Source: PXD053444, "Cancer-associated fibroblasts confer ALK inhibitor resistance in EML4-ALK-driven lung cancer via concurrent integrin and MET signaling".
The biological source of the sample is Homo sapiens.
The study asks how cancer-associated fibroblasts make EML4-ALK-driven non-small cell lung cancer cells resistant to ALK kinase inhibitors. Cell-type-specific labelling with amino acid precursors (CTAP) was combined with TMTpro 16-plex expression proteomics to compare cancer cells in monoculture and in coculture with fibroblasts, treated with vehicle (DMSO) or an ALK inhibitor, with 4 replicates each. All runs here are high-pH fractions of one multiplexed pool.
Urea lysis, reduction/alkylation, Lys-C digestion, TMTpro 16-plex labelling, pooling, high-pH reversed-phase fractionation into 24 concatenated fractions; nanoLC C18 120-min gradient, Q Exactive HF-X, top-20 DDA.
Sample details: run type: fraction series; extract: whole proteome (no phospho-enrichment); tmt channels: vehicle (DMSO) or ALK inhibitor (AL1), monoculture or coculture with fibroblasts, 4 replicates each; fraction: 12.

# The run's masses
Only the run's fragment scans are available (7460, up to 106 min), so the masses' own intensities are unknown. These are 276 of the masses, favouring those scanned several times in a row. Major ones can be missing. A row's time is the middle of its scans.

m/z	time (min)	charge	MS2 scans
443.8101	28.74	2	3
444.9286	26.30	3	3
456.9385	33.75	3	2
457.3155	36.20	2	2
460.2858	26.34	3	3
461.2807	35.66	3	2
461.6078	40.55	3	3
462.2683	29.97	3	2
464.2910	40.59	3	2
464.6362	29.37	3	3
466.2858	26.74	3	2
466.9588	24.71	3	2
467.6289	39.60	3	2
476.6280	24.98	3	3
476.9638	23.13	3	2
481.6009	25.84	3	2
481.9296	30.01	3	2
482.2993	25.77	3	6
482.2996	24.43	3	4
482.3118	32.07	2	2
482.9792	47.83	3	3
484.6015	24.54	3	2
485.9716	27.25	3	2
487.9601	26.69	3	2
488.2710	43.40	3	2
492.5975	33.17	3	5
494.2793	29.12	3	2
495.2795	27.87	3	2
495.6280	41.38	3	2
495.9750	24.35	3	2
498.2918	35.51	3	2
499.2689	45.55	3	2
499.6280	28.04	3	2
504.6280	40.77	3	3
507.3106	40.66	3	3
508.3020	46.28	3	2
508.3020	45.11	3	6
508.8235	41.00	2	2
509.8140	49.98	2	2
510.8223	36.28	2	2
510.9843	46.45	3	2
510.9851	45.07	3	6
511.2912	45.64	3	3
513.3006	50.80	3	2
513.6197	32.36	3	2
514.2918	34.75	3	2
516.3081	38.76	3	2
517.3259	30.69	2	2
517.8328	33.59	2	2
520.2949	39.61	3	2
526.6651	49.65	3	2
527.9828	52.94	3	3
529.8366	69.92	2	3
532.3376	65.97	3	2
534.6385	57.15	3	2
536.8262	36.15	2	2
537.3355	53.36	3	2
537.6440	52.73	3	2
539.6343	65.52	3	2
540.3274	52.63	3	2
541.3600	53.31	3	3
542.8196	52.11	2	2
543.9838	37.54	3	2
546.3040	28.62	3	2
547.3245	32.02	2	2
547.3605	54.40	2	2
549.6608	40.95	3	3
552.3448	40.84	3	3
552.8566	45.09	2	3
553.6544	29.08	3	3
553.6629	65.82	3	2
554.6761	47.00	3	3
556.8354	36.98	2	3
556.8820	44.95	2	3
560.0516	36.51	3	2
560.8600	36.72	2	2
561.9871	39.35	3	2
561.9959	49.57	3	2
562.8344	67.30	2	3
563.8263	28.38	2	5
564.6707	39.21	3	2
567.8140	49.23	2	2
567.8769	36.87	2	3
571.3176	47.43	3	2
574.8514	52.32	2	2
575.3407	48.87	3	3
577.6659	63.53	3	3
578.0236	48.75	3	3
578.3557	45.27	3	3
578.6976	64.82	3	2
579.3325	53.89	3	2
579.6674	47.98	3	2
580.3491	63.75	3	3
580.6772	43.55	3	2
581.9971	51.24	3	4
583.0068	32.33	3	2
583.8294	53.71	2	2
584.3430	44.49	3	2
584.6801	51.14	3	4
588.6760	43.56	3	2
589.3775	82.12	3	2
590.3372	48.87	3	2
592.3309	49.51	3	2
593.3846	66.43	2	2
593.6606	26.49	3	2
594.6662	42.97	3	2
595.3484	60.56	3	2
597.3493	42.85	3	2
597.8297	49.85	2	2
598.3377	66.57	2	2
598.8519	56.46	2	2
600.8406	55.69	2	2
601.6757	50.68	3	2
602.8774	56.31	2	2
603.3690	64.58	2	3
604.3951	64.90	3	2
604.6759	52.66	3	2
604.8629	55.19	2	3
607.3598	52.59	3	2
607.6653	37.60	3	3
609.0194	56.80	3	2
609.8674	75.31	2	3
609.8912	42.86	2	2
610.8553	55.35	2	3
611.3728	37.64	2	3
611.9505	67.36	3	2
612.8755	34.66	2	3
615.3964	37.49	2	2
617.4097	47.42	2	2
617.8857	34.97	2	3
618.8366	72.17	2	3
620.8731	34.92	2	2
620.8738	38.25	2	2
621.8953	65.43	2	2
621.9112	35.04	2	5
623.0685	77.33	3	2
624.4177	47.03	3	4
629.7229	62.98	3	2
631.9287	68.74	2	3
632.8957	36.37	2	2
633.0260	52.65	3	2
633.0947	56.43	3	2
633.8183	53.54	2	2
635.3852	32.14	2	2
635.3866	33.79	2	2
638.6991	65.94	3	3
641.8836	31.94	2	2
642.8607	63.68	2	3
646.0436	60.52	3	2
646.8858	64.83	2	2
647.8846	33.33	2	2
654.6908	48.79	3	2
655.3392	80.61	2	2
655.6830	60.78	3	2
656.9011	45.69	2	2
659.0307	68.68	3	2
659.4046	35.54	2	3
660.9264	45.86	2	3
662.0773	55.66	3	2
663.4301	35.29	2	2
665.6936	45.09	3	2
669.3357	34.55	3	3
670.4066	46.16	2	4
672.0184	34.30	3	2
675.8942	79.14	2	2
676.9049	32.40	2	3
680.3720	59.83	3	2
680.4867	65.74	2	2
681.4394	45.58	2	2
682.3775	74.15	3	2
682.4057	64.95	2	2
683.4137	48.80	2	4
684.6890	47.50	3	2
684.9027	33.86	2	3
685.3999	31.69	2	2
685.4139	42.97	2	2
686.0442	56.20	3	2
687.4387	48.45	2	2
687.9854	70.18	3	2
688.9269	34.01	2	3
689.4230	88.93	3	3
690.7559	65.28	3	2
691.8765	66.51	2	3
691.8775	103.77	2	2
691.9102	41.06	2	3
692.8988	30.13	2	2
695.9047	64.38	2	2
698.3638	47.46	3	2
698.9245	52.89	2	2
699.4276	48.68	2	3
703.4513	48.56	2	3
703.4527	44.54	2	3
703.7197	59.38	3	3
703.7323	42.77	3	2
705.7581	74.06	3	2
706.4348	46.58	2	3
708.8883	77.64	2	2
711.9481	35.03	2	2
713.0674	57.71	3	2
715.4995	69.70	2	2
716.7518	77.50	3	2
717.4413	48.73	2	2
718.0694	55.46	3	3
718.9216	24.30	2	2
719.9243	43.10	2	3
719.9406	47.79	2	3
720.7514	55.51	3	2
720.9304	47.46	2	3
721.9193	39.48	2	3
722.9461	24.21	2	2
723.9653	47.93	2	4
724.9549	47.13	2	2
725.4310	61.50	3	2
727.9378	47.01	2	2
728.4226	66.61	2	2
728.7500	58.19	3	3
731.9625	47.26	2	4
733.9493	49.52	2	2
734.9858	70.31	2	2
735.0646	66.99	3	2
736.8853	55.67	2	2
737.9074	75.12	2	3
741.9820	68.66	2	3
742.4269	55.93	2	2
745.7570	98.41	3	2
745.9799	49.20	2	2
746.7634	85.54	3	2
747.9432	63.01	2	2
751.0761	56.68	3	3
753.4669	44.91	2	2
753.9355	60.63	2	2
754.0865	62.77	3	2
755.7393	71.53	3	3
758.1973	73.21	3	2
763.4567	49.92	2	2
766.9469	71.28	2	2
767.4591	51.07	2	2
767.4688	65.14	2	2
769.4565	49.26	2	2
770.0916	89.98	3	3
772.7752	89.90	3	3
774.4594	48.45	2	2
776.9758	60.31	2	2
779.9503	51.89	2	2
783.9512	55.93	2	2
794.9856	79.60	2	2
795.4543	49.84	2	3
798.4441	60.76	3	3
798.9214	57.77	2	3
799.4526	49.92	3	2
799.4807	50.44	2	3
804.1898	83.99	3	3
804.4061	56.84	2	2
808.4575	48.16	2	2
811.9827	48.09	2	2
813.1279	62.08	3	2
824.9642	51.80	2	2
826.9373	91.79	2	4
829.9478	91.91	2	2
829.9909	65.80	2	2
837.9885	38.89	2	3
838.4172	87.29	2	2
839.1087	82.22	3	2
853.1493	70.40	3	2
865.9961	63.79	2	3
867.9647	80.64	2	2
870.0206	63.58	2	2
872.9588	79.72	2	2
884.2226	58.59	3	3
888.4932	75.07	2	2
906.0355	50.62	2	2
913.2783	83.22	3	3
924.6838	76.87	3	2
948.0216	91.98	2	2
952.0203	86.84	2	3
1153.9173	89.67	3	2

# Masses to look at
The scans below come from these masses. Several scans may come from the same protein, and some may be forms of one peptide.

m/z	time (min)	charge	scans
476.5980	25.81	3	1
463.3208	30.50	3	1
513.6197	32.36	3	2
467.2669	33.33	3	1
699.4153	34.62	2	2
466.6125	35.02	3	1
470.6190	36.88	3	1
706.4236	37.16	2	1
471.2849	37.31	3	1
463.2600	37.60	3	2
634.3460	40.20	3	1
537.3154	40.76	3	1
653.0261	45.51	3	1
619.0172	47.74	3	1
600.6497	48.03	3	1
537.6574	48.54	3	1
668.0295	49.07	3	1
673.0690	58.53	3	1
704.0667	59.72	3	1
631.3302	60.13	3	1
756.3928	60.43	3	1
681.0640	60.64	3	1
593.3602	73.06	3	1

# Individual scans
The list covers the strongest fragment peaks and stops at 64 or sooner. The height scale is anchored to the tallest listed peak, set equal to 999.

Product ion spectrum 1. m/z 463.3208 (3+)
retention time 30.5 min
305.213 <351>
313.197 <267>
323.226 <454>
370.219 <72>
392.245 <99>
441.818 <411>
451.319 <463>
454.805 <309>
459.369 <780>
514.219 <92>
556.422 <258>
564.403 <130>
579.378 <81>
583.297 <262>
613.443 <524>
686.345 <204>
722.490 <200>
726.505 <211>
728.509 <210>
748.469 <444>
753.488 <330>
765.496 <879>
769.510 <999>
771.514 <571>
Assignments: no ion series assigned
ID: no reliable match

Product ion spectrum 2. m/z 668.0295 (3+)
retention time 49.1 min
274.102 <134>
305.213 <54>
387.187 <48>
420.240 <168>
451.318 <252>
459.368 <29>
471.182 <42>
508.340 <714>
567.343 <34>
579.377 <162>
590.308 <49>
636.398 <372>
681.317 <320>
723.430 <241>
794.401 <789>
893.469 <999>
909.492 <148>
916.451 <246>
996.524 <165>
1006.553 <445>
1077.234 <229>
Assignments: 451.318 [y1], 508.340 [y2], 579.377 [y3], 636.398 [y4], 723.430 [y5], 909.492 [y7], 996.524 [y8], 420.240 [b1], 681.317 [b3], 794.401 [b4], 893.469 [b5], 1006.553 [b6], 274.102 [SGE internal], 387.187 [ISGE internal], 305.213 [intact tag]
ID: (+304.21)-DTC(+57.02)IVISGESGAGK(+304.21)
How sure: confident, 99%

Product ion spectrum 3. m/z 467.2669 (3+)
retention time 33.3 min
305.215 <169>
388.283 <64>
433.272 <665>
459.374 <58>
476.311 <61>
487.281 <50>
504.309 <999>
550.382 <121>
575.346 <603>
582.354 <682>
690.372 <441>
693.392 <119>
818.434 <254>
Assignments: 582.354 [y2], 433.272 [b1], 504.309 [b2], 575.346 [b3], 690.372 [b4], 818.434 [b5], 693.392 [y3-17], 487.281 [b2-17], 476.311 [a2], 305.215 [intact tag]
ID: (+304.21)-QAADQMK(+304.21)
How sure: confident, 99%

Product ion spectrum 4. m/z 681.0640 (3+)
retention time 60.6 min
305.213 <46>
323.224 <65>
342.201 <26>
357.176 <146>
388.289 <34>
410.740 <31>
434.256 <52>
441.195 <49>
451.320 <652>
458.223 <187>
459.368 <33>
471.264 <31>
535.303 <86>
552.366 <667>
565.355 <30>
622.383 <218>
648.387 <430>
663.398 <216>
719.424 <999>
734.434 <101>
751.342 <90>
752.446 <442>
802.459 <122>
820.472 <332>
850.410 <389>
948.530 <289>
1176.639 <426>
Assignments: 451.320 [y1], 552.366 [y2], 752.446 [y4], 434.256 [b1], 535.303 [b2], 648.387 [b3], 719.424 [b4], 820.472 [b5], 948.530 [b6], 1176.639 [b8], 663.398 [y3-18], 734.434 [y4-18], 802.459 [b5-18], 342.201 [LDL internal], 357.176 [QLD internal], 458.223 [TQLD internal], 305.213 [intact tag]
ID: (+304.21)-ETLATQLDLAETK(+304.21)
How sure: fairly confident, 90%

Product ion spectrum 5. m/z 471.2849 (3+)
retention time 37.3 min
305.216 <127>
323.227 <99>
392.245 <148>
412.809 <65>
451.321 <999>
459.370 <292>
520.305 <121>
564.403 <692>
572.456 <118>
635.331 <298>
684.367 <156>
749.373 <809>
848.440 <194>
Assignments: 451.321 [y1], 564.403 [y2], 392.245 [b1], 520.305 [b2], 635.331 [b3], 749.373 [b4], 848.440 [b5], 305.216 [intact tag]
ID: (+304.21)-SQDNVIK(+304.21)
How sure: confident, 99%

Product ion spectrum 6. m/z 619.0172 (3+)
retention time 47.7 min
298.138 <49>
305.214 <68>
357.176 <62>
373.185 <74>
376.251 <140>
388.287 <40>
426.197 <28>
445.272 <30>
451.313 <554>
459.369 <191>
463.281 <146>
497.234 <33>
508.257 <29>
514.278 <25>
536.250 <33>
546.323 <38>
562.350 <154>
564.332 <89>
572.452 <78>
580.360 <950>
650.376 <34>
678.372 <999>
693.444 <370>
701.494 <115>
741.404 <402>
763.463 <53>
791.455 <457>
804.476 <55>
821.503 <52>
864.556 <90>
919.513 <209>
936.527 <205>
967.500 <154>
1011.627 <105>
Assignments: 451.313 [y1], 580.360 [y2], 693.444 [y3], 821.503 [y4], 936.527 [y5], 376.251 [b1], 463.281 [b2], 564.332 [b3], 678.372 [b4], 791.455 [b5], 919.513 [b6], 562.350 [y2-18], 804.476 [y4-17], 445.272 [b2-18], 546.323 [b3-18], 650.376 [a4], 763.463 [a5], 357.176 [LQD internal], 305.214 [intact tag]
ID: (+304.21)-ASTNLQDQLEK(+304.21)
How sure: confident, 99%

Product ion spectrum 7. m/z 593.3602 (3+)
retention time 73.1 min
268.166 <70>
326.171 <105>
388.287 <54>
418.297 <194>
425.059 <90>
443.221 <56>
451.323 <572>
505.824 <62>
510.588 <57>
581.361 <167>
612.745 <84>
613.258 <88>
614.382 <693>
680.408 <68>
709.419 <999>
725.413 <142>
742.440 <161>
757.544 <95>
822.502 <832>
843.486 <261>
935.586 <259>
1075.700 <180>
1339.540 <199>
Assignments: 451.323 [y1], 614.382 [y2], 742.440 [y3], 843.486 [y4], 418.297 [b1], 581.361 [b2], 709.419 [b3], 822.502 [b4], 935.586 [b5], 725.413 [y3-17]
ID: (+304.21)-LYQLLTQYK(+304.21)
How sure: confident, 99%

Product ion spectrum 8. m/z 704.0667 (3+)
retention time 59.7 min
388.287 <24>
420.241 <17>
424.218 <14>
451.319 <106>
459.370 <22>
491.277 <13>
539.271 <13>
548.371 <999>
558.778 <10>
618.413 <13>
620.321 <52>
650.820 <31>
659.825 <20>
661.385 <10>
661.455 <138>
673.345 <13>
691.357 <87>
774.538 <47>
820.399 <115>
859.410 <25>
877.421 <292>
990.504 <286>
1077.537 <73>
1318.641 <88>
Assignments: 451.319 [y1], 548.371 [y2], 661.455 [y3], 774.538 [y4], 420.241 [b1], 491.277 [b2], 620.321 [b3], 691.357 [b4], 820.399 [b5], 877.421 [b6], 990.504 [b7], 1077.537 [b8], 673.345 [b4-18], 859.410 [b6-18], 1318.641 [b11-18]
ID: (+304.21)-DAEAEGLSGTTLLPK(+304.21)
How sure: confident, 99%

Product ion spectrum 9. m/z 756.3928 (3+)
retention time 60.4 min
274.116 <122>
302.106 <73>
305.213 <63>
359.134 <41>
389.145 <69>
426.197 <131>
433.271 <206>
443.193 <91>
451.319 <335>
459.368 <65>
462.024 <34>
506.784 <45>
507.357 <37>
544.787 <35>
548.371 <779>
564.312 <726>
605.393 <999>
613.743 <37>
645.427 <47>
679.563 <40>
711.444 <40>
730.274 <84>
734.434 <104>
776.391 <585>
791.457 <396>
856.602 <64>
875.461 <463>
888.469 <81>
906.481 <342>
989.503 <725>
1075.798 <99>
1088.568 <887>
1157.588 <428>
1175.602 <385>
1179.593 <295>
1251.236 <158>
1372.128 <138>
Assignments: 451.319 [y1], 548.371 [y2], 605.393 [y3], 734.434 [y4], 791.457 [y5], 906.481 [y6], 1179.593 [y8], 433.271 [b1], 564.312 [b2], 776.391 [b4], 875.461 [b5], 989.503 [b6], 1088.568 [b7], 1175.602 [b8], 888.469 [y6-18], 1157.588 [b8-18], 274.116 [SW internal], 359.134 [WDG internal], 389.145 [SWD internal], 426.197 [PDVN internal], 443.193 [MPDV internal], 305.213 [intact tag]
ID: (+304.21)-QMPDVNVSWDGEGPK(+304.21)
How sure: confident, 99%

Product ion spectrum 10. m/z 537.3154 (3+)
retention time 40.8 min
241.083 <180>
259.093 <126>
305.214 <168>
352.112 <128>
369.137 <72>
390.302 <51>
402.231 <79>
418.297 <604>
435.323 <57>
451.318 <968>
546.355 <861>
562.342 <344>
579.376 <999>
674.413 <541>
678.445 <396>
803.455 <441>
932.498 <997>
Assignments: 451.318 [y1], 579.376 [y2], 678.445 [y3], 418.297 [b1], 546.355 [b2], 674.413 [b3], 803.455 [b4], 932.498 [b5], 390.302 [a1], 241.083 [EE-18 internal], 259.093 [EE internal], 305.214 [intact tag]
ID: (+304.21)-LQQEEVQK(+304.21)
How sure: confident, 99%

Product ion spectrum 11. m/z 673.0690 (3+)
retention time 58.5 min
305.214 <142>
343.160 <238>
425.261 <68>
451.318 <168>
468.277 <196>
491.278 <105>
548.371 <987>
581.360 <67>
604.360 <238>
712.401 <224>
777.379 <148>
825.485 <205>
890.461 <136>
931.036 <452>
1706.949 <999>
Assignments: 451.318 [y1], 548.371 [y2], 468.277 [b1], 581.360 [b2], 712.401 [b3], 825.485 [b4], 305.214 [intact tag]
ID: (+304.21)-YIMIFRNQVPK(+304.21)
How sure: fairly confident, 95%

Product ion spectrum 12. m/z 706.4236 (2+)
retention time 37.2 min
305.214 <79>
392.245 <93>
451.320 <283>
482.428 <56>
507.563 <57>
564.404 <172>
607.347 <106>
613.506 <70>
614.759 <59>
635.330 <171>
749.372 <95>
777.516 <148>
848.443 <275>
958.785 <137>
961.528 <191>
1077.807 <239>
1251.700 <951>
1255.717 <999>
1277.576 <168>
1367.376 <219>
Same neutral mass as scan 5, in a different charge state and at about the same time. The peaks in common include that scan's b1, b3, b4, b5, y1 and y2.
Assignments: 451.320 [y1], 564.404 [y2], 777.516 [y4], 392.245 [b1], 635.330 [b3], 749.372 [b4], 848.443 [b5], 961.528 [b6], 305.214 [intact tag]
ID: (+304.21)-SQDNVIK(+304.21)
How sure: confident, 99%

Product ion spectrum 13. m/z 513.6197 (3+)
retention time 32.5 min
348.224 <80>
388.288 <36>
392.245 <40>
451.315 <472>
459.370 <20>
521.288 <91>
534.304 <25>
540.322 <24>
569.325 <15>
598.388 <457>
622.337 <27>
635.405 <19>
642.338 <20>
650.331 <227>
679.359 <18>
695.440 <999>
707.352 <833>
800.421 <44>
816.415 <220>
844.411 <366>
Assignments: 451.315 [y1], 598.388 [y2], 695.440 [y3], 348.224 [y3^2+], 392.245 [b1], 521.288 [b2], 650.331 [b3], 707.352 [b4], 844.411 [b5], 622.337 [a3], 679.359 [a4], 816.415 [a5]
ID: (+304.21)-SEEGHPFK(+304.21)
How sure: fairly confident, 95%

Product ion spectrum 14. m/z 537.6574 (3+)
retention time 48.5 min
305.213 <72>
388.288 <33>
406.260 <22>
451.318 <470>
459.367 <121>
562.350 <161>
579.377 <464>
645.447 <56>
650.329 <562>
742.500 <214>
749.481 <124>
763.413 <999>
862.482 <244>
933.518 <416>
Assignments: 451.318 [y1], 579.377 [y2], 749.481 [y4], 406.260 [b1], 650.329 [b3], 763.413 [b4], 862.482 [b5], 933.518 [b6], 562.350 [y2-17], 305.213 [intact tag]
ID: (+304.21)-TEDIVAVQK(+304.21)
How sure: confident, 99%

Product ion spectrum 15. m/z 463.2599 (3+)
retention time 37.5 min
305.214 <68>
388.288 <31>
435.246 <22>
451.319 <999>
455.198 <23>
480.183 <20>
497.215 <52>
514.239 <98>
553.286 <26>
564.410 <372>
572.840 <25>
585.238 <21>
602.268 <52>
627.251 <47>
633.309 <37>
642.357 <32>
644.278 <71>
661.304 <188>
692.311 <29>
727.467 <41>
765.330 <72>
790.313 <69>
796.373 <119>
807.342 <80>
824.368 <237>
Assignments: 451.319 [y1], 727.467 [y3], 572.840 [y6^2+], 514.239 [b4], 661.304 [b5], 824.368 [b6], 497.215 [b4-17], 644.278 [b5-17], 807.342 [b6-17], 633.309 [a5], 796.373 [a6], 305.214 [intact tag]
ID: NENRFYLK(+304.21)
How sure: confident, 99%

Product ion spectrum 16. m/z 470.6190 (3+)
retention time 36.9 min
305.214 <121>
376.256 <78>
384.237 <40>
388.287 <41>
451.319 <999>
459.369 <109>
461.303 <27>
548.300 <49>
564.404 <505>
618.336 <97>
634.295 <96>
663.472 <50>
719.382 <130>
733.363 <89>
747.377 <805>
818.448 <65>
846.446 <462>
Assignments: 451.319 [y1], 564.404 [y2], 663.472 [y3], 384.237 [b3], 618.336 [b5], 747.377 [b6], 846.446 [b7], 719.382 [a6], 818.448 [a7], 305.214 [intact tag]
ID: INRAYEVLK(+304.21)
How sure: confident, 99%

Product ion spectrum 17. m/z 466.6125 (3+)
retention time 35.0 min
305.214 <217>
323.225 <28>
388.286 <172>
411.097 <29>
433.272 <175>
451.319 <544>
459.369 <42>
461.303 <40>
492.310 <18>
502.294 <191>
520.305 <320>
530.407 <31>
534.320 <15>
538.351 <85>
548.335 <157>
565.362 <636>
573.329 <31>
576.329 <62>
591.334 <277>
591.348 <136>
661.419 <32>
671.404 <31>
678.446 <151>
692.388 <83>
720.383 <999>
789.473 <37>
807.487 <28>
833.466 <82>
Assignments: 451.319 [y1], 565.362 [y2], 678.446 [y3], 807.487 [y4], 433.272 [b1], 520.305 [b2], 720.383 [b4], 833.466 [b5], 548.335 [y2-17], 661.419 [y3-17], 789.473 [y4-18], 502.294 [b2-18], 573.329 [b3-18], 492.310 [a2], 692.388 [a4], 305.214 [intact tag]
ID: (+304.21)-QSAELNK(+304.21)
How sure: confident, 99%

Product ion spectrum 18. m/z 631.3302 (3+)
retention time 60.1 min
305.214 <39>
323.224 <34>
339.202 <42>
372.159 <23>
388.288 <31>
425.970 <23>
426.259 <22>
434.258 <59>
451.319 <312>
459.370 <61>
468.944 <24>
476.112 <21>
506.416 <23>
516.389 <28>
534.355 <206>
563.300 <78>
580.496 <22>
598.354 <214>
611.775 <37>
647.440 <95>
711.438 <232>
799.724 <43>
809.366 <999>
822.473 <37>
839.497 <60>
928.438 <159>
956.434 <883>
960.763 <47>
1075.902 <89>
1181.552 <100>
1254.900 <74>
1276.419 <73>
Assignments: 451.319 [y1], 598.354 [y2], 711.438 [y3], 839.497 [y4], 434.258 [b1], 563.300 [b2], 809.366 [b4], 956.434 [b5], 1181.552 [b7], 534.355 [y2-64], 647.440 [y3-64], 822.473 [y4-17], 928.438 [a5], 339.202 [PQL internal], 305.214 [intact tag]
ID: (+304.21)-EEMDFPQLM(+15.99)K(+304.21)
How sure: confident, 99%

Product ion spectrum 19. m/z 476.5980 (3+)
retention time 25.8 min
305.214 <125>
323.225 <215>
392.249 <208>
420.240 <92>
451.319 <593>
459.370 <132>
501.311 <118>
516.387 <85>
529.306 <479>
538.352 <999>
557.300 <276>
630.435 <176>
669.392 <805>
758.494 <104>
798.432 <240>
Assignments: 451.319 [y1], 538.352 [y2], 669.392 [y3], 798.432 [y4], 392.249 [b1], 529.306 [b2], 501.311 [a2], 305.214 [intact tag]
ID: (+304.21)-SHTEMSK(+304.21)
How sure: confident, 99%

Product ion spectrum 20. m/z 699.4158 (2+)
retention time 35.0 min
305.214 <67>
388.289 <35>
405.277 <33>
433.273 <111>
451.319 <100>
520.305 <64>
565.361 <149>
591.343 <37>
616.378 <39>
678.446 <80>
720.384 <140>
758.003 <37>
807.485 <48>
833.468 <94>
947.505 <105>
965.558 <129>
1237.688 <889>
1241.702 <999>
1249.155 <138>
The same neutral mass as scan 17, at another charge and at about the same time. The peaks in common include scan 17's b1, b2, b4, b5, y1, y2, y3 and y4.
Assignments: 451.319 [y1], 565.361 [y2], 678.446 [y3], 807.485 [y4], 965.558 [y6], 433.273 [b1], 520.305 [b2], 591.343 [b3], 720.384 [b4], 833.468 [b5], 947.505 [b6], 405.277 [a1], 305.214 [intact tag]
ID: (+304.21)-QSAELNK(+304.21)
How sure: confident, 99%

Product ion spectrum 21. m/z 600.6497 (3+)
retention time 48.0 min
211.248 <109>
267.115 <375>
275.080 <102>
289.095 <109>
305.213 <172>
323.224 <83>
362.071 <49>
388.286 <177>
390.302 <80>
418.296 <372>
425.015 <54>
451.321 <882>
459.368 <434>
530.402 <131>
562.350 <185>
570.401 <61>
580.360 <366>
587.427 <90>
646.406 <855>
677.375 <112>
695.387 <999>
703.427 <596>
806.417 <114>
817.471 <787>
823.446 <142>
Assignments: 451.321 [y1], 580.360 [y2], 695.387 [y3], 823.446 [y4], 418.296 [b1], 646.406 [b3], 703.427 [b4], 817.471 [b5], 562.350 [y2-18], 677.375 [y3-18], 806.417 [y4-17], 390.302 [a1], 275.080 [NC(+57.02) internal], 289.095 [C(+57.02)Q internal], 305.213 [intact tag]
ID: (+304.21)-IDLGNC(+57.02)QDEK(+304.21)
How sure: fairly confident, 90%

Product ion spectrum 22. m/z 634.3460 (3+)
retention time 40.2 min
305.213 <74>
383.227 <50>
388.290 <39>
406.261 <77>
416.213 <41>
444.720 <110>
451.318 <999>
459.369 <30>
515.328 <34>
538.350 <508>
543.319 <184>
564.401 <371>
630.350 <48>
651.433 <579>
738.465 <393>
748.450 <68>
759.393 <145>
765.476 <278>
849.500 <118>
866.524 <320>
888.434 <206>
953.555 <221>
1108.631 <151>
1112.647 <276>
Assignments: 451.318 [y1], 564.401 [y2], 651.433 [y3], 765.476 [y4], 866.524 [y5], 406.261 [b1], 543.319 [b2], 630.350 [b3], 759.393 [b4], 888.434 [b5], 444.720 [b5^2+], 748.450 [y4-17], 849.500 [y5-17], 515.328 [a2], 416.213 [TNSL internal], 305.213 [intact tag]
ID: (+304.21)-THSEEFTNSLK(+304.21)
How sure: confident, 99%

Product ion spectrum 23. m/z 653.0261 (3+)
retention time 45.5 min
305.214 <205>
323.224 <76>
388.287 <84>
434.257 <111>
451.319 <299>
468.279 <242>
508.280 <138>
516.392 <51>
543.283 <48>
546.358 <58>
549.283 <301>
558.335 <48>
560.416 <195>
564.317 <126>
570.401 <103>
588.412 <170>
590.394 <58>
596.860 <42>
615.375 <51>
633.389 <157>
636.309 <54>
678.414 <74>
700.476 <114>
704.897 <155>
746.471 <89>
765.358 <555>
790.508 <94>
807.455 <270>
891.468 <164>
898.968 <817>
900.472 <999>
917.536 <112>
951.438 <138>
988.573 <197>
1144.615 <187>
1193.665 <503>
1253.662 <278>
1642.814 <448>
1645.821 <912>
Assignments: 451.319 [y1], 596.860 [y7^2+], 704.897 [y9^2+], 434.257 [b1], 549.283 [b2], 636.309 [b3], 765.358 [b4], 951.438 [b5], 590.394 [y2-17], 790.508 [y4-17], 305.214 [intact tag]
ID: (+304.21)-EDSEWQASLRK(+304.21)
How sure: confident, 99%

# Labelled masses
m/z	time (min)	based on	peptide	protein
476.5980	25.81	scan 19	(+304.21)-SHTEMSK(+304.21)	ROCK1
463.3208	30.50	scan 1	unknown	-
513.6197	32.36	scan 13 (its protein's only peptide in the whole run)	(+304.21)-SEEGHPFK(+304.21)	RTN3 (rests on one peptide)
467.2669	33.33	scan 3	(+304.21)-QAADQMK(+304.21)	RDX
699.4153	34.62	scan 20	(+304.21)-QSAELNK(+304.21)	KTN1
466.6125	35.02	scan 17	(+304.21)-QSAELNK(+304.21)	KTN1
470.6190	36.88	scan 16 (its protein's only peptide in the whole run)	INRAYEVLK(+304.21)	DNAJC10 (rests on one peptide)
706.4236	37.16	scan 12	(+304.21)-SQDNVIK(+304.21)	CSE1L
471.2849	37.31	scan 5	(+304.21)-SQDNVIK(+304.21)	CSE1L
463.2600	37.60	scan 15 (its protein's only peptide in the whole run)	NENRFYLK(+304.21)	LAMP2 (or a close relative) (rests on one peptide)
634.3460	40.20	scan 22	(+304.21)-THSEEFTNSLK(+304.21)	SH2D4A
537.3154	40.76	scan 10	(+304.21)-LQQEEVQK(+304.21)	KTN1
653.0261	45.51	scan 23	(+304.21)-EDSEWQASLRK(+304.21)	SH2D4A
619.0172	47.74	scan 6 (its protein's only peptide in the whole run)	(+304.21)-ASTNLQDQLEK(+304.21)	STAU2 (rests on one peptide)
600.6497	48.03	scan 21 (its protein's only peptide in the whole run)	(+304.21)-IDLGNC(+57.02)QDEK(+304.21)	LIMCH1 (rests on one peptide)
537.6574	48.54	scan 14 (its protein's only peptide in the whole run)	(+304.21)-TEDIVAVQK(+304.21)	MME (rests on one peptide)
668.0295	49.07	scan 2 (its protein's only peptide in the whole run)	(+304.21)-DTC(+57.02)IVISGESGAGK(+304.21)	MYO1D (or a close relative) (rests on one peptide)
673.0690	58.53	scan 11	(+304.21)-YIMIFRNQVPK(+304.21)	CSE1L
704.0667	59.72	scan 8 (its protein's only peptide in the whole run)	(+304.21)-DAEAEGLSGTTLLPK(+304.21)	RABAC1 (rests on one peptide)
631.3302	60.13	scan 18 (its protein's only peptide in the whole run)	(+304.21)-EEMDFPQLM(+15.99)K(+304.21)	EIF3D (rests on one peptide)
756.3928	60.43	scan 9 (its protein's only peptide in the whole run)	(+304.21)-QMPDVNVSWDGEGPK(+304.21)	PDHX (rests on one peptide)
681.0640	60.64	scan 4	(+304.21)-ETLATQLDLAETK(+304.21)	ROCK1
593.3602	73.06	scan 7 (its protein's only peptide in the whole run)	(+304.21)-LYQLLTQYK(+304.21)	RMDN1 (rests on one peptide)

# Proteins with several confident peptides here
- Scans 4 and 19: 2 peptides of Rho-associated protein kinase 1 (ROCK1, Q13464). These scans cover residues 567-573 and 886-898 of its 1354 residues.
- Scans 5, 11 and 12: 2 peptides of Exportin-2 (CSE1L, P55060). These scans cover residues 53-59 and 487-497 of its 971 residues.
- Scans 10, 17 and 20: 2 peptides of Kinectin (KTN1, Q86UP2). These scans cover residues 444-450 and 469-476 of its 1357 residues.
- Scans 22 and 23: 2 peptides of SH2 domain-containing protein 4A (SH2D4A, Q9H788). These scans cover residues 116-126 and 228-238 of its 454 residues.